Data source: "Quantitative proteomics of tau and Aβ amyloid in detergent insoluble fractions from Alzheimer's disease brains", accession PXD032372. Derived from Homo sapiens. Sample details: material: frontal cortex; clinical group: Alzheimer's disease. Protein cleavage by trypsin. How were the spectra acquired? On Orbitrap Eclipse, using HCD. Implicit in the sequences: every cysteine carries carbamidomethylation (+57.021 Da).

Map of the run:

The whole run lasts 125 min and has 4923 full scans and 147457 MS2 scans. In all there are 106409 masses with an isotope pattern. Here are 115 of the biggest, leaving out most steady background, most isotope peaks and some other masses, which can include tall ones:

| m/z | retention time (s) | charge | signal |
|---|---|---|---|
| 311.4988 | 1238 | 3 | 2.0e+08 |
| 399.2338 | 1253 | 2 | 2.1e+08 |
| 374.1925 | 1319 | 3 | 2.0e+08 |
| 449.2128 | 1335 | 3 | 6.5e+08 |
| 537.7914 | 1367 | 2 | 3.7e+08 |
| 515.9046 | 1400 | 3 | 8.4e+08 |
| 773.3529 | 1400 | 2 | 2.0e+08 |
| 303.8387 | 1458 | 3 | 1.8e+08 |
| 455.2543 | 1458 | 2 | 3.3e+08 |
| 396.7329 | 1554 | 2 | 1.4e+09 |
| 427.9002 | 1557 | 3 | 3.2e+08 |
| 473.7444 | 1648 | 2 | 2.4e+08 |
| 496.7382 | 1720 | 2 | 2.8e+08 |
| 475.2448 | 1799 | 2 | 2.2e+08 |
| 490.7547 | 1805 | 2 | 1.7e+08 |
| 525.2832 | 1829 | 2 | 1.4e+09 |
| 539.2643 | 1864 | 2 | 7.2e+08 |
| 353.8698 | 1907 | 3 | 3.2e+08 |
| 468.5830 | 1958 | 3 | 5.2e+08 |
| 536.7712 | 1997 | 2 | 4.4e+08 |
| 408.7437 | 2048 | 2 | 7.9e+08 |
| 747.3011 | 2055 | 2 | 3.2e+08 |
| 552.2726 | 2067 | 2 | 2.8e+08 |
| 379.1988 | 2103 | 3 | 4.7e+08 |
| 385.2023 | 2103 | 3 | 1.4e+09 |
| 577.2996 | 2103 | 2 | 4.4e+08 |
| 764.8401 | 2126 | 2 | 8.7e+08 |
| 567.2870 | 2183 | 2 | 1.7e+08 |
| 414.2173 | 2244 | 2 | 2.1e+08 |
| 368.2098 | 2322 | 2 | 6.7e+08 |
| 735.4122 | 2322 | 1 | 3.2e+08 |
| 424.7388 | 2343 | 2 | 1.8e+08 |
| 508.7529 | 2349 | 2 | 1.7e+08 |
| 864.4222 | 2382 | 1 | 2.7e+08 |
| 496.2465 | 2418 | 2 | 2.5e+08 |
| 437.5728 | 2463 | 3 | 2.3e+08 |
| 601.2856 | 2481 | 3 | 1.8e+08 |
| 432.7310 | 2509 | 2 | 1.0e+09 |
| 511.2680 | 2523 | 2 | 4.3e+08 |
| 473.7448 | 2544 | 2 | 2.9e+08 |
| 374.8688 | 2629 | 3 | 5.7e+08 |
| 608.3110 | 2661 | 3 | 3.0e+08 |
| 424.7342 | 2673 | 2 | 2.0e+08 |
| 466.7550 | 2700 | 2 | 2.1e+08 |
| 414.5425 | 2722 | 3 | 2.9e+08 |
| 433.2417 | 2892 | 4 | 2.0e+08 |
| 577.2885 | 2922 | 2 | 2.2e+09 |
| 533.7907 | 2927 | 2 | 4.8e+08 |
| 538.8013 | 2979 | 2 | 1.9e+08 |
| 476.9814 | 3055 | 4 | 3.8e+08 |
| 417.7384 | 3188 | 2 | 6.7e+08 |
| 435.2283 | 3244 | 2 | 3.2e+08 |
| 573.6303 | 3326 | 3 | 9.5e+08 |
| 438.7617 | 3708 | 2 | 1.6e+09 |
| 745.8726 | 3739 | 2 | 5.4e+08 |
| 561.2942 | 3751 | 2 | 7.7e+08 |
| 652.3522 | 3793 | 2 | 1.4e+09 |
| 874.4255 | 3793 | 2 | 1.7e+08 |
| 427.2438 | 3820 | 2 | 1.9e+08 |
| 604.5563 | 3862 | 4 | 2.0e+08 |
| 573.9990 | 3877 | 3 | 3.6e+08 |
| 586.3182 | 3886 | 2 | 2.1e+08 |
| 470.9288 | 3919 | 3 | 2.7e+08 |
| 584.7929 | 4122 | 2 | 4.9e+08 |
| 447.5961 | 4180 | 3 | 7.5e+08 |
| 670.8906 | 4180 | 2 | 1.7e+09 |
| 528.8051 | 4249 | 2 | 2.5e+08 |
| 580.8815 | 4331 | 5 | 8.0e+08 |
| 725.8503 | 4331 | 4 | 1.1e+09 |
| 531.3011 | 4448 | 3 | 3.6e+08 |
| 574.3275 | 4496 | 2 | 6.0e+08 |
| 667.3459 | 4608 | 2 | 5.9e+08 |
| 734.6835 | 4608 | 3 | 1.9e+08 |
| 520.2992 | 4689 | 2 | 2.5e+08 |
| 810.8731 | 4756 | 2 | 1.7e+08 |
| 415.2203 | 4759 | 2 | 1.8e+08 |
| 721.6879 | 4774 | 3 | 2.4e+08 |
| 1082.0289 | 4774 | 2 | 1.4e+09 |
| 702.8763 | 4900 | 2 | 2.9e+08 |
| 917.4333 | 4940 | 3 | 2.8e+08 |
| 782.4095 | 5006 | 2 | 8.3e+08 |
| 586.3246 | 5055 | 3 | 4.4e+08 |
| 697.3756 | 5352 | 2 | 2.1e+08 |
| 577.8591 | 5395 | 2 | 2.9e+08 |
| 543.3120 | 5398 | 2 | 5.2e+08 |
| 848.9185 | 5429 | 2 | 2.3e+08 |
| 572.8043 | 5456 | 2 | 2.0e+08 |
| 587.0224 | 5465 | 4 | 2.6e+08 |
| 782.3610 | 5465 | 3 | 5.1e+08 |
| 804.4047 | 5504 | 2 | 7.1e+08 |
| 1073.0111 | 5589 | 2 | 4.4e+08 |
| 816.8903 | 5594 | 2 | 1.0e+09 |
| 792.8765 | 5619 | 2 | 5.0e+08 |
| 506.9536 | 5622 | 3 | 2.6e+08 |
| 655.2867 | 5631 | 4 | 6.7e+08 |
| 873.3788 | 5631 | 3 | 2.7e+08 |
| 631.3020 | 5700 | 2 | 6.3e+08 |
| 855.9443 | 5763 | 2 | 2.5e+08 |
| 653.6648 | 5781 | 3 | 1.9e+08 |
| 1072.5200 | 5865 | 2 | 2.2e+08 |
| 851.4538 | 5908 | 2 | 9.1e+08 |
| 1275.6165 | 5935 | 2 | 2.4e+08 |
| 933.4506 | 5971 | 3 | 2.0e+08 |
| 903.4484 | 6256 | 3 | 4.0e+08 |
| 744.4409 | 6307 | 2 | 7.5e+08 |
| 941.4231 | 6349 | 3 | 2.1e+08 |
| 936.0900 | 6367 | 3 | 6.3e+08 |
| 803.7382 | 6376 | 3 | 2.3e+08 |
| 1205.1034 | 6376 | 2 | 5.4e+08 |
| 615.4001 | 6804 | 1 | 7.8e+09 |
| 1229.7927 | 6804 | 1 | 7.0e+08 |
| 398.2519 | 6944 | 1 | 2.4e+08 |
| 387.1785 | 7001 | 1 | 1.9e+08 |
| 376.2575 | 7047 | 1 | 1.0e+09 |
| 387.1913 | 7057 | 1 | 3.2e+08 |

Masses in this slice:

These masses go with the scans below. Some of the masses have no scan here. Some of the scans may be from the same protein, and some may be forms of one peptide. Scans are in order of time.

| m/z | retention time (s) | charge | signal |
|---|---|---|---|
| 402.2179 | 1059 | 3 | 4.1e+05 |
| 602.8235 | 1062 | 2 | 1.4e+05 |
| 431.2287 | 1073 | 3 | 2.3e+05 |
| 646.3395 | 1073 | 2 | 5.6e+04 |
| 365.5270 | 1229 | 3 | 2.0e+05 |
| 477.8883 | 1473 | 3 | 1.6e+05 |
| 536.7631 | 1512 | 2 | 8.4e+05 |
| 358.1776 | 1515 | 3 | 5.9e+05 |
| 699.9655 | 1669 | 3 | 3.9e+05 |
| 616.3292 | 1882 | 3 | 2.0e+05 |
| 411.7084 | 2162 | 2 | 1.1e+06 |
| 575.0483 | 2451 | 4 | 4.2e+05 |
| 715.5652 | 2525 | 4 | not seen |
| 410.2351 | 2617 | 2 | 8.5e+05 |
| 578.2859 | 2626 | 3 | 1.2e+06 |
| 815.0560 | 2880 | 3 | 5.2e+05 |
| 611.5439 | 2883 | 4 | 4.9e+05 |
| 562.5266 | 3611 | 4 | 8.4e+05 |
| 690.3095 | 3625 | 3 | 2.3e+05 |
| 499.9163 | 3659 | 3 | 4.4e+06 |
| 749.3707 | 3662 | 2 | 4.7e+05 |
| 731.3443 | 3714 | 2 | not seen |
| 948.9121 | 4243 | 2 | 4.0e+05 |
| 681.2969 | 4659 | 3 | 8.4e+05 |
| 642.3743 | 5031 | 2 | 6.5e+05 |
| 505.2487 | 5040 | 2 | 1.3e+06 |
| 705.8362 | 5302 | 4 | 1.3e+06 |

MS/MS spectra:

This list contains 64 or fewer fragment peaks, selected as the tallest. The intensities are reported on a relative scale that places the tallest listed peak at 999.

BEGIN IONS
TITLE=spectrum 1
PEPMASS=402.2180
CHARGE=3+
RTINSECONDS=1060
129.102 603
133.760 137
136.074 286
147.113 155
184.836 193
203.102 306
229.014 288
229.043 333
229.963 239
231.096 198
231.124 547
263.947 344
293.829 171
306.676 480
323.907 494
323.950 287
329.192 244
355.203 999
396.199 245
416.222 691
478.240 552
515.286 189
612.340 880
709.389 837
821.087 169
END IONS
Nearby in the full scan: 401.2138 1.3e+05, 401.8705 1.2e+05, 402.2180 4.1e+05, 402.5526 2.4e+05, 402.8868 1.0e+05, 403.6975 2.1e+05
Rank 1: TEKHPPVSPGR (99%)
Fragment assignments: y3 329.192, y4 416.222, y5 515.286, y6 612.340, y6 2+ 306.676, y7 709.389, y7 2+ 355.203, b2 231.096, b4-H2O 478.240, a2 203.102

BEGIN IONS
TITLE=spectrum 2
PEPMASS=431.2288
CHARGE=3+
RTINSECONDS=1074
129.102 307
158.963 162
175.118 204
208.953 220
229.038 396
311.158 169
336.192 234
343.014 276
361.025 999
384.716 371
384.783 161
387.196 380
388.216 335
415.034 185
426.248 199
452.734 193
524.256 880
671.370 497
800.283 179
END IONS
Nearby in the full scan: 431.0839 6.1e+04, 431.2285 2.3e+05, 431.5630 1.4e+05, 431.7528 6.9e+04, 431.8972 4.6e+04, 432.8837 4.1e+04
Rank 1: TERHPPVSPSGK (90%)
Fragment assignments: y4 388.216, y7 671.370, y7 2+ 336.192, y8 2+ 384.716, b3 387.196, b4 524.256, b5 2+ 311.158, b8 2+ 452.734, y1-H2O 129.102

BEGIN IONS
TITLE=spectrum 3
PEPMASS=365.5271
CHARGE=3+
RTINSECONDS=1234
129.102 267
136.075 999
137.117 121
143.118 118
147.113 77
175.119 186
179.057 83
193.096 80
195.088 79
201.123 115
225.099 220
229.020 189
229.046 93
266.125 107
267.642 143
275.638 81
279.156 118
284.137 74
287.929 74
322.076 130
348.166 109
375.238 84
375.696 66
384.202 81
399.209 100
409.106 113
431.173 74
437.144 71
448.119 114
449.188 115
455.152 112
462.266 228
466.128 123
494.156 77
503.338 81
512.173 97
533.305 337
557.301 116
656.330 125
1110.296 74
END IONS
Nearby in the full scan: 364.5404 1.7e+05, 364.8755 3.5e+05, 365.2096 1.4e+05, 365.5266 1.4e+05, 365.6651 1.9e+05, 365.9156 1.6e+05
Rank 1: SHHSLASSLR (99%)
Fragment assignments: y1 175.119, y3 375.238, y4 462.266, y5 533.305, b2 225.099, b4 449.188, b4-H2O 431.173

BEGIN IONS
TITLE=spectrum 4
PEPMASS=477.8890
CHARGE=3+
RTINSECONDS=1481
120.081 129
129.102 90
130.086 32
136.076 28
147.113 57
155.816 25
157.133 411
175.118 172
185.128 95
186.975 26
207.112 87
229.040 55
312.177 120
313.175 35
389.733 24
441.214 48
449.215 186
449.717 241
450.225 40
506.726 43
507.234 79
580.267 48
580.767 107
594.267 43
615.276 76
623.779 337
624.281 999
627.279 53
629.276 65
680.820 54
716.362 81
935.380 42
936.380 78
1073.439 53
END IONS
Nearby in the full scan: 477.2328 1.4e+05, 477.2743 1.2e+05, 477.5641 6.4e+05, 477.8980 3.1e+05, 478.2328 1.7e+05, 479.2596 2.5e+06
Rank 1: unassigned

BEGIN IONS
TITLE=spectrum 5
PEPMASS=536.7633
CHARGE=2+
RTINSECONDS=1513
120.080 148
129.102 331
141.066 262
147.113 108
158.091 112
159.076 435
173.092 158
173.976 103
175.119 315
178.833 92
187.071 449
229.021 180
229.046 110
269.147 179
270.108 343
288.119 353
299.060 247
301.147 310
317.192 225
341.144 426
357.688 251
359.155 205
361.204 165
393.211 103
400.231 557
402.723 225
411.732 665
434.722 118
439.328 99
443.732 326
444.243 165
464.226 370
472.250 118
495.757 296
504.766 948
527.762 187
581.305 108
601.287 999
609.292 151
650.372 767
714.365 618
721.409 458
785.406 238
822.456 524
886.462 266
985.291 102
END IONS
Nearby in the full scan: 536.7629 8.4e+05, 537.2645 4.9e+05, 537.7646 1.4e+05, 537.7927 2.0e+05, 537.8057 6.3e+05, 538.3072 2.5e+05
Rank 1: GETALHM[Oxidation]AAR (99%)
Fragment assignments: y1 175.119, y3 317.192, y4 464.226, y5 601.287, y5 2+ 301.147, y6 714.365, y6 2+ 357.688, y7 785.406, y7 2+ 393.211, y8 886.462, y8 2+ 443.732, b2 187.071, b3 288.119, b4 359.155, b6 609.292, y1-NH3 158.091, y4-CH4SO 400.231, y5-CH4SO 2+ 269.147, y6-CH4SO 650.372, y7-CH4SO 721.409, y8-CH4SO 822.456, y8-CH4SO 2+ 411.732, y8-H2O 2+ 434.722, b3-H2O 270.108, b4-H2O 341.144, a2 159.076, a6 581.305, precursor-CH4SO 2+ 504.766, precursor-H2O 2+ 527.762, TA internal 173.092

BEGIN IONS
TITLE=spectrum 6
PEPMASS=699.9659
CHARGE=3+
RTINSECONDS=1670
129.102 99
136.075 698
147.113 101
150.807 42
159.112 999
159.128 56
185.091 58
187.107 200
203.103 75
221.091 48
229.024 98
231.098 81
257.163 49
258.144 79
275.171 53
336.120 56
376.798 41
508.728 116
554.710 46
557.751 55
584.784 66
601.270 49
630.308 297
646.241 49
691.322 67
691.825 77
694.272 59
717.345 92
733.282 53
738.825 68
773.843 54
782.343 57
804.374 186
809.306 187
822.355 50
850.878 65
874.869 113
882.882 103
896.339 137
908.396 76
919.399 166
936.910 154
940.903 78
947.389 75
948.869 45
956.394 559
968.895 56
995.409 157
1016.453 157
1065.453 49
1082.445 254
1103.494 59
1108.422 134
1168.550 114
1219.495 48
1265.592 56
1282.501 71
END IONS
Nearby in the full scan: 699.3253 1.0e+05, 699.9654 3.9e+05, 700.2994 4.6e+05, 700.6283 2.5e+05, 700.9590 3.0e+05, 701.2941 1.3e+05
Rank 1: SVYSDRGDDSPDSSPEEQK (99%)
Fragment assignments: y1 147.113, y2 275.171, y5 630.308, y6 717.345, y7 804.374, y8 919.399, y9 1016.453, y9 2+ 508.728, y10 1103.494, y16 2+ 874.869, y17 2+ 956.394, b2 187.107, b9 995.409, b10 1082.445, y1-H2O 129.102, y2-NH3 258.144, y17-H2O 2+ 947.389, a2 159.112, SP internal 185.091, Imm-Y 136.075

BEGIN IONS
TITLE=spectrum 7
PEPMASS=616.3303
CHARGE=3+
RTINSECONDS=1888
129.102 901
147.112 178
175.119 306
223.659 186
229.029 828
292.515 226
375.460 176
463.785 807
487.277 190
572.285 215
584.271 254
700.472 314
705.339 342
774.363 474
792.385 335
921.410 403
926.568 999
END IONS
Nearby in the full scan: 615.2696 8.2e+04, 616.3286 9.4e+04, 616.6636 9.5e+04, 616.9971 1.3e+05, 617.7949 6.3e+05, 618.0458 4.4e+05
Rank 1: KVSSSSESEPELAQLKK (90%)
Fragment assignments: y1 147.112, y6 700.472, y8 926.568, y8 2+ 463.785, b7 705.339, b8 792.385, b9 921.410, y1-H2O 129.102, b8-H2O 774.363

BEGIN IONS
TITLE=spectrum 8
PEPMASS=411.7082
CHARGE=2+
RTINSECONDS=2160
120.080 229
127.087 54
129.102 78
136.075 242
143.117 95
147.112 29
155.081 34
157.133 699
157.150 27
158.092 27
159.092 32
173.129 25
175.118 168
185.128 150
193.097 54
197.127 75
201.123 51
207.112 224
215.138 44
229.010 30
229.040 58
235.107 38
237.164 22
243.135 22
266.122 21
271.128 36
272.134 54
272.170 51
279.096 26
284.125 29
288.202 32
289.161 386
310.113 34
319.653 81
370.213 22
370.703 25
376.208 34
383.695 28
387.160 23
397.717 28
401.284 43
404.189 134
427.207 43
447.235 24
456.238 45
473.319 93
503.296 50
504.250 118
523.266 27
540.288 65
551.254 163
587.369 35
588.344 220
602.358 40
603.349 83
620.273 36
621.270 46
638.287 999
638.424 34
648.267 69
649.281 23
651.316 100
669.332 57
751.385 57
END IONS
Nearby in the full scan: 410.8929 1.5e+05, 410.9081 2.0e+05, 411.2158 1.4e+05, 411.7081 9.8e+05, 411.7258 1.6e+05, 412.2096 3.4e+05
Rank 1: ALSFDNR (99%)
Fragment assignments: y1 175.118, y2 289.161, y3 404.189, y4 551.254, y5 638.287, y5 2+ 319.653, b2 185.128, y1-NH3 158.092, y2-NH3 272.134, y3-NH3 387.160, y5-H2O 620.273, y5-NH3 621.270, a2 157.133, LS-CO internal 173.129, LS internal 201.123, SF-CO internal 207.112, SF internal 235.107, Imm-F 120.080

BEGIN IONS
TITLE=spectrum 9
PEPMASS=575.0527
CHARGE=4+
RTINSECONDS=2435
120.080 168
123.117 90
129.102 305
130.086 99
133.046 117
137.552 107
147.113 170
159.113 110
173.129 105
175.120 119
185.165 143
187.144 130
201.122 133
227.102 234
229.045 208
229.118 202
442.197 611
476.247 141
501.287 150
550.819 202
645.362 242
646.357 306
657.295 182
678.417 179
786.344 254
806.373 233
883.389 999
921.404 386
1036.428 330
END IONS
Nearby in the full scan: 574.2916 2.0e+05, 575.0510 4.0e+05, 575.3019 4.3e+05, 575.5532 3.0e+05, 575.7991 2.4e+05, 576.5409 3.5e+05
Rank 1: VLSHKIPEPVQSVPEEESHR (90%)
Fragment assignments: y1 175.120, y5 657.295, y6 786.344, y7 883.389, y7 2+ 442.197, b6 678.417, b9 2+ 501.287, b10 2+ 550.819, a2 185.165, LS-CO internal 173.129, LS internal 201.122, PE internal 227.102

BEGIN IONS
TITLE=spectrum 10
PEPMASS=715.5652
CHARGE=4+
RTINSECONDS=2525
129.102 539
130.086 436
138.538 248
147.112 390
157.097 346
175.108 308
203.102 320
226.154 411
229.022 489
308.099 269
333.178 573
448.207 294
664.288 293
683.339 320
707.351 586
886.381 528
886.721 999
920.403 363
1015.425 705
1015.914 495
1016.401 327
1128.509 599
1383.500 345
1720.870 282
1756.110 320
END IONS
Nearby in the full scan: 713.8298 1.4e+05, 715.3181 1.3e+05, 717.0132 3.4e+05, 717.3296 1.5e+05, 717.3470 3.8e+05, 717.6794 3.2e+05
Rank 1: TTDVSTPKPAVIHECAEEDDSEN[Deamidated]GEK (90%)
Fragment assignments: y1 147.112, y3 333.178, y4 448.207, y6 664.288, y12 1383.500, y18 2+ 1015.425, y24 3+ 886.381, b2 203.102, y1-H2O 129.102, y1-NH3 130.086, a2 175.108, y24 3+ iso1 886.721

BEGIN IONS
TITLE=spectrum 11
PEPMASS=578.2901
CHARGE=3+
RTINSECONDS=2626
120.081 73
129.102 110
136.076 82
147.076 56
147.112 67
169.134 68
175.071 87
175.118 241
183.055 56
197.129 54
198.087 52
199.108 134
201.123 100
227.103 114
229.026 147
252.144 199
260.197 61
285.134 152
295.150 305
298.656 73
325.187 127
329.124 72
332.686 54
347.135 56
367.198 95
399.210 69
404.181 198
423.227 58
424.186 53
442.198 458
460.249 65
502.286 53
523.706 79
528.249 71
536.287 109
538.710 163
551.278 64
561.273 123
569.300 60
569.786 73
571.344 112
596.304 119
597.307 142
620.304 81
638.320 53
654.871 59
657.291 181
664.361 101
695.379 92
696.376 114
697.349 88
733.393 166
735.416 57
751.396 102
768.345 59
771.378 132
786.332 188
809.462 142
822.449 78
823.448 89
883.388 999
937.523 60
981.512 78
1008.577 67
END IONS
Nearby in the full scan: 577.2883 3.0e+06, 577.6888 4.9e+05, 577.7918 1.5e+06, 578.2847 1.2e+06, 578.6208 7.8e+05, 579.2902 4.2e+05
Compared with scan 9, this peptide measures about 564.33 Da lighter. The peaks in common include that scan's y1, y5, y6, y7 and y7 2+.
Rank 1: IPEPVQSVPEEESHR (99%)
Fragment assignments: y1 175.118, y3 399.210, y4 528.249, y5 657.291, y6 786.332, y7 883.388, y7 2+ 442.198, b6 664.361, b7 751.396, y2-NH3 295.150, b7-H2O 733.393, PVQ internal 325.187, PEPVQ internal 551.278

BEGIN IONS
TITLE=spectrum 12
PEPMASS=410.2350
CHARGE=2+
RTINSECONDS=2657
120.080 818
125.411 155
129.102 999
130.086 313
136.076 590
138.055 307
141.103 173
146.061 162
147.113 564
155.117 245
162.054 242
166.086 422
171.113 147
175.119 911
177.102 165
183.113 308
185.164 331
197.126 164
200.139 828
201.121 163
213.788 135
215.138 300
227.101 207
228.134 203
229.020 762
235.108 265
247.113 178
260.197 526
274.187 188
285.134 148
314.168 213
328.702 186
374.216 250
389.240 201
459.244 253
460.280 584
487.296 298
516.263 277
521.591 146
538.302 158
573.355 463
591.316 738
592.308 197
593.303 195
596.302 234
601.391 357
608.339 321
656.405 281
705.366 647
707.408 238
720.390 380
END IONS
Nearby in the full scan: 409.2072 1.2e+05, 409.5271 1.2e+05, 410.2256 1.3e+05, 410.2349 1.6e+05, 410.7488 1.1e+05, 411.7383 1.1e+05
Rank 1: VM[Oxidation]LAELK (99%)
Fragment assignments: y1 147.113, y2 260.197, y3 389.240, y4 460.280, y5 573.355, y6 720.390, b2 247.113, y1-H2O 129.102, y1-NH3 130.086, b2-CH4SO 183.113

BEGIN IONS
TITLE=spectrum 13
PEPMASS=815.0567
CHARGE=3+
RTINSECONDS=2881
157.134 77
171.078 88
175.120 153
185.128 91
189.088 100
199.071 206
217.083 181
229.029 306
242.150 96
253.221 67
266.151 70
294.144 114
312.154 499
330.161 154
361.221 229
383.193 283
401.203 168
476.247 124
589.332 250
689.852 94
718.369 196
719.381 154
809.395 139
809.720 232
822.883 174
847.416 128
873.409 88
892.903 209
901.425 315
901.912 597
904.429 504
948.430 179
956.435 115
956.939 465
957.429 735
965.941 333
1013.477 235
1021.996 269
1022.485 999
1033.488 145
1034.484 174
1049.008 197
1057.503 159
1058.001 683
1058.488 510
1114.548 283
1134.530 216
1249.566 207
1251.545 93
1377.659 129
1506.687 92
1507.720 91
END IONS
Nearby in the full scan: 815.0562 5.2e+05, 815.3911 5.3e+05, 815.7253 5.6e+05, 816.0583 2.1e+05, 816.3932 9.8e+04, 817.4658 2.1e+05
Rank 1: ESLALQGTHEKDTEGEELDVSR (99%)
Fragment assignments: y1 175.120, y3 361.221, y4 476.247, y5 589.332, y6 718.369, y7 847.416, y8 904.429, y9 1033.488, y10 1134.530, y11 1249.566, y12 1377.659, y13 1506.687, y16 2+ 901.425, y18 2+ 1021.996, y19 2+ 1057.503, b2 217.083, b3 330.161, b4 401.203, y16-NH3 2+ 892.903, y17-H2O 2+ 956.435, y17-NH3 2+ 956.939, y18-NH3 2+ 1013.477, y19-NH3 2+ 1049.008, b2-H2O 199.071, b3-H2O 312.154, b4-H2O 383.193, a2 189.088, precursor-NH3 3+ 809.395, LA-CO internal 157.134, LA internal 185.128, LQ internal 242.150, y9 iso1 1034.484

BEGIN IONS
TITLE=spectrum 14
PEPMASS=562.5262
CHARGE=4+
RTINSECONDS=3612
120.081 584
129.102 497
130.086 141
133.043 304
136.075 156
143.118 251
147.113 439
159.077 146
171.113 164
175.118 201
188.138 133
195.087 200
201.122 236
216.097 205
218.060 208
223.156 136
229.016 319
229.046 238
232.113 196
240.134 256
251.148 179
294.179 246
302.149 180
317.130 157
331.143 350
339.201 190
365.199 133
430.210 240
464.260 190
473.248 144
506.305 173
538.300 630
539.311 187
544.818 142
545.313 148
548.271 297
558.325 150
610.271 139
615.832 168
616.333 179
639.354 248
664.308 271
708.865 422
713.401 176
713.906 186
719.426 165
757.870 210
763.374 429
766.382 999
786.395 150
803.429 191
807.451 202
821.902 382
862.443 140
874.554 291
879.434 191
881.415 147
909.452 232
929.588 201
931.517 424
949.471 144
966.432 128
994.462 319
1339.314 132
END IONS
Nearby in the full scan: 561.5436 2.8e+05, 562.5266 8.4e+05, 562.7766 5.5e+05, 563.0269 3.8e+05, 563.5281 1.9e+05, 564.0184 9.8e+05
Rank 1: LGCVASQN[Deamidated]GEDAIKQHPFFK (90%)
Fragment assignments: y1 147.113, y2 294.179, y4 538.300, y6 803.429, y7 931.517, y9 2+ 558.325, y10 2+ 615.832, y12 2+ 708.865, y13 2+ 766.382, y16 2+ 909.452, b2 171.113, b3 331.143, b4 430.210, y1-H2O 129.102, y1-NH3 130.086, y6-NH3 786.395, y13-NH3 2+ 757.870, y14-NH3 2+ 821.902, a2 143.118, AS internal 159.077, SQ internal 216.097, GC internal 218.060, GCV internal 317.130, Imm-F 120.081, Imm-C(cam) 133.043, y10 2+ iso1 616.333

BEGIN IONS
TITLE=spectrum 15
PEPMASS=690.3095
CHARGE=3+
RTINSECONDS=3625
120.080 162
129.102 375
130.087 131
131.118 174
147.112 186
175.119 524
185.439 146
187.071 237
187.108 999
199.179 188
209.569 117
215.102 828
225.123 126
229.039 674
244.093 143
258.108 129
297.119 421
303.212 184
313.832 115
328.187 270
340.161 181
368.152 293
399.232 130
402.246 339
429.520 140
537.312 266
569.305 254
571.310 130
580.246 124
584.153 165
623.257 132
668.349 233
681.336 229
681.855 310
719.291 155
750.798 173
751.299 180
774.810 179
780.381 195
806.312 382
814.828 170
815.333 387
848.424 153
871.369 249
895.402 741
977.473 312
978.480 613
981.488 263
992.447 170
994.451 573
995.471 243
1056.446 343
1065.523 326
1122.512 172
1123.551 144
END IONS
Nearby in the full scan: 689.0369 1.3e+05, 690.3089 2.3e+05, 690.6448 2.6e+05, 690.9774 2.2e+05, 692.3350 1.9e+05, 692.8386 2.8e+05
Rank 1: DVILQDDDVDCTM[Oxidation]TEKR (90%)
Fragment assignments: y1 175.119, y2 303.212, y8 1056.446, y12 2+ 750.798, y13 2+ 814.828, y14 2+ 871.369, b2 215.102, b3 328.187, y8-CH4SO 992.447, y13-NH3 2+ 806.312, b9-H2O 995.471, a2 187.108, y12 2+ iso1 751.299

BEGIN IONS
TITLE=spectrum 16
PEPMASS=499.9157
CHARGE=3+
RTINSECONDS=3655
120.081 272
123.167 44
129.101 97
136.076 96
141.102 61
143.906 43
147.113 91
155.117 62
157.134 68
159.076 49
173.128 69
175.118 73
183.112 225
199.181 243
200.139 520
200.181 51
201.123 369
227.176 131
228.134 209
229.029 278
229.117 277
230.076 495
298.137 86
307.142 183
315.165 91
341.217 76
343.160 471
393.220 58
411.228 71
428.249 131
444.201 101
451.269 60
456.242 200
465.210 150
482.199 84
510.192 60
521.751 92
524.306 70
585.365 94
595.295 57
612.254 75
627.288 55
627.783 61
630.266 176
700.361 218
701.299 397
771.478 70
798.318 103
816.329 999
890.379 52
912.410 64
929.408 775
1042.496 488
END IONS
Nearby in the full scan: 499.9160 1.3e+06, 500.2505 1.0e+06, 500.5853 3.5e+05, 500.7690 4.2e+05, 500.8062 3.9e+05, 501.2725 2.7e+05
Rank 1: LDNILLDAEGHCK (99%)
Fragment assignments: y1 147.113, y2 307.142, y3 444.201, y5 630.266, y6 701.299, y7 816.329, y8 929.408, y8 2+ 465.210, y9 1042.496, y9 2+ 521.751, b2 229.117, b3 343.160, b4 456.242, y1-H2O 129.101, y5-H2O 612.254, y7-H2O 798.318, a2 201.123, a3 315.165, a4 428.249, IL-CO internal 199.181, NI-CO internal 200.139, IL internal 227.176, NI internal 228.134, DN internal 230.076, NIL internal 341.217

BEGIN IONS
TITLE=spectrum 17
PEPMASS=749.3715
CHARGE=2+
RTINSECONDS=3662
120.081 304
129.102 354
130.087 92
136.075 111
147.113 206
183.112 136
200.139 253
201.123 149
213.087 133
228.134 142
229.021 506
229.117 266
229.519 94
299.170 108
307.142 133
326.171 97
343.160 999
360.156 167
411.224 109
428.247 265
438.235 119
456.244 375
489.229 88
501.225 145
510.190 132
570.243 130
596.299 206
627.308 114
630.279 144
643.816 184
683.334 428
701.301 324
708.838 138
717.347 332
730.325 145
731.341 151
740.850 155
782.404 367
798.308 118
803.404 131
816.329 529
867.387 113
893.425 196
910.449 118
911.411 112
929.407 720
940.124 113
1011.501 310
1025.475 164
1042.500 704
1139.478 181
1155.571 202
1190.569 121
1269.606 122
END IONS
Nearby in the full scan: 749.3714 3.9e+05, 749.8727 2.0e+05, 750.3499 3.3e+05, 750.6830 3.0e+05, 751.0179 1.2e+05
Same neutral mass as scan 16, at another charge and at about the same time. The peaks in common include scan 16's b4, y1, y2, y5, y6, y7, y8 and y9.
Rank 1: LDNILLDAEGHCK (99%)
Fragment assignments: y1 147.113, y2 307.142, y4 501.225, y5 630.279, y6 701.301, y7 816.329, y8 929.407, y9 1042.500, y10 1155.571, y11 1269.606, b2 229.117, b3 343.160, b4 456.244, b11 2+ 596.299, y1-H2O 129.102, y1-NH3 130.087, y7-H2O 798.308, y8-H2O 911.411, y9-NH3 1025.475, b4-H2O 438.235, a2 201.123, a4 428.247, precursor-NH3 2+ 740.850, NI-CO internal 200.139, NI internal 228.134

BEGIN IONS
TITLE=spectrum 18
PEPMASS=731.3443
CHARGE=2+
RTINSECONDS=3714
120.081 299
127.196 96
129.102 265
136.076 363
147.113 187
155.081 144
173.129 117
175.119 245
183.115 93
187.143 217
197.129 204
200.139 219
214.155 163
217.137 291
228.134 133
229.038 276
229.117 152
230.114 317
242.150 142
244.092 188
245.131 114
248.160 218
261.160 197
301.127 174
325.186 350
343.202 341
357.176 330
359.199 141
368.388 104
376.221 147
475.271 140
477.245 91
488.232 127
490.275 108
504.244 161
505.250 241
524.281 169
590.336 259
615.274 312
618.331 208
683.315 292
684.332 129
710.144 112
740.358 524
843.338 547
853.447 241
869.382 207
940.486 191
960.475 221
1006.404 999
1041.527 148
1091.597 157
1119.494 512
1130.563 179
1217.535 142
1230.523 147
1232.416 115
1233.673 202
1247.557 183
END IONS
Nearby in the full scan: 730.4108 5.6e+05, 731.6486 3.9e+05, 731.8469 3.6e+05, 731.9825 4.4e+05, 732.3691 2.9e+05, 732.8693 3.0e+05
Rank 1: LTQLYCCFQTK (99%)
Fragment assignments: y1 147.113, y2 248.160, y3 376.221, y5 683.315, y6 843.338, y7 1006.404, y8 1119.494, y9 1247.557, b3 343.202, y1-H2O 129.102, y3-NH3 359.199, y9-NH3 1230.523, y9-H2O 2+ 615.274, b2-H2O 197.129, b3-H2O 325.186, a2 187.143, QL-CO internal 214.155, TQ internal 230.114, QL internal 242.150, Imm-F 120.081, Imm-Y 136.076

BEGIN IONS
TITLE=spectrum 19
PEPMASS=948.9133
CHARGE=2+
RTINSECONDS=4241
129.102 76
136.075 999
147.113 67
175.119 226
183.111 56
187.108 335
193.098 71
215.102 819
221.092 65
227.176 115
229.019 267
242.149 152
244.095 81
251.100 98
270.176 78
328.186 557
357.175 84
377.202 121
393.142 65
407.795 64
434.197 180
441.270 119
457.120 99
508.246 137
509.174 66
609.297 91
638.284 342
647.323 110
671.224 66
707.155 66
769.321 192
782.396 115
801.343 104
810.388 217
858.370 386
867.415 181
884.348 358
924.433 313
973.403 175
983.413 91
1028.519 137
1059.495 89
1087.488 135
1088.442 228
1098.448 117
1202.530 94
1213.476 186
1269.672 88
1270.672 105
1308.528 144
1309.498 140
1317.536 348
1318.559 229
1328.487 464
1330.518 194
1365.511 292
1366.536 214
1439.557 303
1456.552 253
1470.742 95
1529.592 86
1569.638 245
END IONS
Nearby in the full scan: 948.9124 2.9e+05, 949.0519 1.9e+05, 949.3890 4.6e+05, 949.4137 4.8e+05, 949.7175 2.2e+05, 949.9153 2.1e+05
Against scan 15, the neutral mass is about 172.09 Da lighter. Recurring here: scan 15's b2 and b3. Shifted by that mass: scan 15's y8 to 884.348 (y7 here).
Rank 1: DVILQDDDVDCTMTEK (99%)
Fragment assignments: y1 147.113, y3 377.202, y4 508.246, y5 609.297, y6 769.321, y7 884.348, y8 983.413, y9 1098.448, y10 1213.476, y11 1328.487, y12 1456.552, y13 1569.638, b2 215.102, b3 328.186, b4 441.270, y1-H2O 129.102, a2 187.108, LQD internal 357.175

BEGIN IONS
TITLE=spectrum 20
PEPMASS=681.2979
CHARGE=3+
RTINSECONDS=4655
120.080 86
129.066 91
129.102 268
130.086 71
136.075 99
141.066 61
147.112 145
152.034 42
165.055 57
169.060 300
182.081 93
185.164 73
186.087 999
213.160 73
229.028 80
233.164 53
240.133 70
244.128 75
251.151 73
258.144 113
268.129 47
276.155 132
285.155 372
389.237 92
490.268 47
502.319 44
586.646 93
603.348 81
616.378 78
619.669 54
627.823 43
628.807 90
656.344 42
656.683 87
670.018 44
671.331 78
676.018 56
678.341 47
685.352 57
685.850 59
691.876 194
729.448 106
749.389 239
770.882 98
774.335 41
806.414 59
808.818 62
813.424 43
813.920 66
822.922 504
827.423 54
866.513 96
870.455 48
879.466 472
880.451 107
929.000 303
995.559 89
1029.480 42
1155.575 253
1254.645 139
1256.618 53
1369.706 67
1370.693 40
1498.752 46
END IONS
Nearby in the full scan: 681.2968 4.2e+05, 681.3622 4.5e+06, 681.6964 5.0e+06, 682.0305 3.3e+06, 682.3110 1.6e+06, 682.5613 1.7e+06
Rank 1: KDVILQ[Deamidated]DDDVDCTM[Oxidation]TEK (40%) / KDVILQDDDVDCTM[Oxidation]TEK as its M+1 isotope (10%)
Either deamidation, or the instrument picked a heavier isotope.
Fragment assignments (top candidate): y1 147.112, y2 276.155, b2 244.128, b7 813.424, y1-H2O 129.102, y1-NH3 130.086, y2-H2O 258.144

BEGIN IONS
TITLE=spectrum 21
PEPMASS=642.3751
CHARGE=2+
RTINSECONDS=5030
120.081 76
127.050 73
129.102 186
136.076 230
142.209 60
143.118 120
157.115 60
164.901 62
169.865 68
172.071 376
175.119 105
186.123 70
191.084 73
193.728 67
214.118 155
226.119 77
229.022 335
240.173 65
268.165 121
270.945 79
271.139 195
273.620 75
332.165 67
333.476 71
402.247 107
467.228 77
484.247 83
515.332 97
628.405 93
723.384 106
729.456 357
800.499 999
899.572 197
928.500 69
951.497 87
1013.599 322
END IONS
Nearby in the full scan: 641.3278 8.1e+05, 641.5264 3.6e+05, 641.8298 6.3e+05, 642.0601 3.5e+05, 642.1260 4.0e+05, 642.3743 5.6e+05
Rank 1: GNVNVATLLLNR (99%)
Fragment assignments: y1 175.119, y3 402.247, y4 515.332, y5 628.405, y6 729.456, y7 800.499, y8 899.572, y9 1013.599, b2 172.071, b3 271.139, b5 484.247, b5-NH3 467.228, NV-CO internal 186.123, NV internal 214.118

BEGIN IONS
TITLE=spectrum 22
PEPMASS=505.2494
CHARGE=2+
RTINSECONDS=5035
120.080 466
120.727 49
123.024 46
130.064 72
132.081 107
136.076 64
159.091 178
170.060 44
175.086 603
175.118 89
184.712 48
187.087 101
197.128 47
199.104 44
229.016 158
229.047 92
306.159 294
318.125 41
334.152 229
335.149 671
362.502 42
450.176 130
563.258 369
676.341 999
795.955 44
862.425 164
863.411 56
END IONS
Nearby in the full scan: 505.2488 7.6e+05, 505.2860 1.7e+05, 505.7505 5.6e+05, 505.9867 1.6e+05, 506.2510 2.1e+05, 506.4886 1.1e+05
Rank 1: FWLIDCR (99%)
Fragment assignments: y1 175.118, y2 335.149, y3 450.176, y4 563.258, y5 676.341, y6 862.425, b2 334.152, y2-NH3 318.125, a2 306.159, Imm-F 120.080, Imm-W 159.091

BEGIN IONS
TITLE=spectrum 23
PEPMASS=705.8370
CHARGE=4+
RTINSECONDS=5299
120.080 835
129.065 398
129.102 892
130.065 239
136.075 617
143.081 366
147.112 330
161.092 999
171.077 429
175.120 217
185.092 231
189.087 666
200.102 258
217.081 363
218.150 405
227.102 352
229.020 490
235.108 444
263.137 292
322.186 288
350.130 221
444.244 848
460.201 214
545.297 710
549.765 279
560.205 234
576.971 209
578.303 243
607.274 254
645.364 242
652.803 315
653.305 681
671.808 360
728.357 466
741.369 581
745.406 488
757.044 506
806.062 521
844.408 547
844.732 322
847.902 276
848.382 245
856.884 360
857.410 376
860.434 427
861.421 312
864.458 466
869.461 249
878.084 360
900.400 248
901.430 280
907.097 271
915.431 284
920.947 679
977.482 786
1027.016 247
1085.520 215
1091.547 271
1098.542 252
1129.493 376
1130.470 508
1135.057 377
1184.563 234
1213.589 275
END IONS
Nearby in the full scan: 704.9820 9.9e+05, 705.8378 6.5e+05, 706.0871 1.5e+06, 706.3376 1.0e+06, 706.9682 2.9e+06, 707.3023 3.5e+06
Rank 1: TSTDFSEVIKQELEDNDKYQQFR (99%)
Fragment assignments: y1 175.120, y2 322.186, y4 578.303, y5 741.369, y6 869.461, y8 1098.542, y8 2+ 549.765, y9 2+ 607.274, y10 2+ 671.808, y11 2+ 728.357, y13 2+ 856.884, y14 2+ 920.947, y15 2+ 977.482, y16 2+ 1027.016, y17 2+ 1091.547, y18 2+ 1135.057, y18 3+ 757.044, y19 3+ 806.062, y20 3+ 844.408, y21 3+ 878.084, y22 3+ 907.097, b2 189.087, y13-H2O 2+ 847.902, y13-NH3 2+ 848.382, b2-H2O 171.077, a2 161.092, TD internal 217.081, FS internal 235.108, Imm-F 120.080, Imm-Y 136.075

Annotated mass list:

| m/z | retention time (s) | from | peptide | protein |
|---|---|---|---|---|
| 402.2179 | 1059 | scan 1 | TEKHPPVSPGR | ANK2 |
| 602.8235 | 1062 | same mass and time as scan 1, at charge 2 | TEKHPPVSPGR | ANK2 |
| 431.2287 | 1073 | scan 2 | TERHPPVSPSGK | ANK2 |
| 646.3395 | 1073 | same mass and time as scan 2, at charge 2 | TERHPPVSPSGK | ANK2 |
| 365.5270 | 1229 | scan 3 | SHHSLASSLR | DVL3 |
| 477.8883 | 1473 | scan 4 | unknown | - |
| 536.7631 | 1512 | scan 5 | GETALHM[Oxidation]AAR | ANK2 (or a close relative) |
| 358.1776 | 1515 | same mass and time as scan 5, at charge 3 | GETALHM[Oxidation]AAR | ANK2 (or a close relative) |
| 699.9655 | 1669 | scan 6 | SVYSDRGDDSPDSSPEEQK | ANK2 |
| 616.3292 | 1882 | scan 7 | KVSSSSESEPELAQLKK | ANK2 |
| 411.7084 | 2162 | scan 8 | ALSFDNR | PRKCE |
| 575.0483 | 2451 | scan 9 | VLSHKIPEPVQSVPEEESHR | ANK2 |
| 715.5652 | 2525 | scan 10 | TTDVSTPKPAVIHECAEEDDSEN[Deamidated]GEK | ANK2 |
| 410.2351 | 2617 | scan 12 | VM[Oxidation]LAELK | PRKCE |
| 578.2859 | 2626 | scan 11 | IPEPVQSVPEEESHR | ANK2 |
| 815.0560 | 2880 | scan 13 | ESLALQGTHEKDTEGEELDVSR | ANK2 |
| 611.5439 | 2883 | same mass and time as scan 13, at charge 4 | ESLALQGTHEKDTEGEELDVSR | ANK2 |
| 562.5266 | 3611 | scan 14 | LGCVASQN[Deamidated]GEDAIKQHPFFK | PRKCE |
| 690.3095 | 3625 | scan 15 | DVILQDDDVDCTM[Oxidation]TEKR | PRKCE |
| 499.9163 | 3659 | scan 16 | LDNILLDAEGHCK | PRKCE |
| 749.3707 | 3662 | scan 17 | LDNILLDAEGHCK | PRKCE |
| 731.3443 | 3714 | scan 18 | LTQLYCCFQTK | PRKCE |
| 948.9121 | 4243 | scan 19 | DVILQDDDVDCTMTEK | PRKCE |
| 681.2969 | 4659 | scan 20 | KDVILQ[Deamidated]DDDVDCTM[Oxidation]TEK (only a guess) | PRKCE, if the peptide is right |
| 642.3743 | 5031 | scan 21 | GNVNVATLLLNR | ANK2 |
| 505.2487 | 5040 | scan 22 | FWLIDCR | ANK2 |
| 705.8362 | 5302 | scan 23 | TSTDFSEVIKQELEDNDKYQQFR | ANK2 |

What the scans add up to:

- Scans 1, 2, 5, 6, 7, 9, 10, 11, 13, 21, 22 and 23: 12 peptides of Ankyrin-2 (ANK2, Q01484). These scans cover residues 244-255, 464-473, 1299-1305, 1898-1909, 1922-1932, 2087-2106, 2132-2154, 2554-2579, 2659-2675, 2810-2831 and 3264-3282 of its 3957 residues. 1 of the peptides could also come from a close relative.
- Scans 8, 12, 14, 15, 16, 17, 18 and 19: 7 peptides of Protein kinase C epsilon type (PRKCE, Q02156). These scans cover residues 366-372, 422-428, 442-458, 469-479, 535-547 and 650-669 of its 737 residues. Scan 20 may belong here too.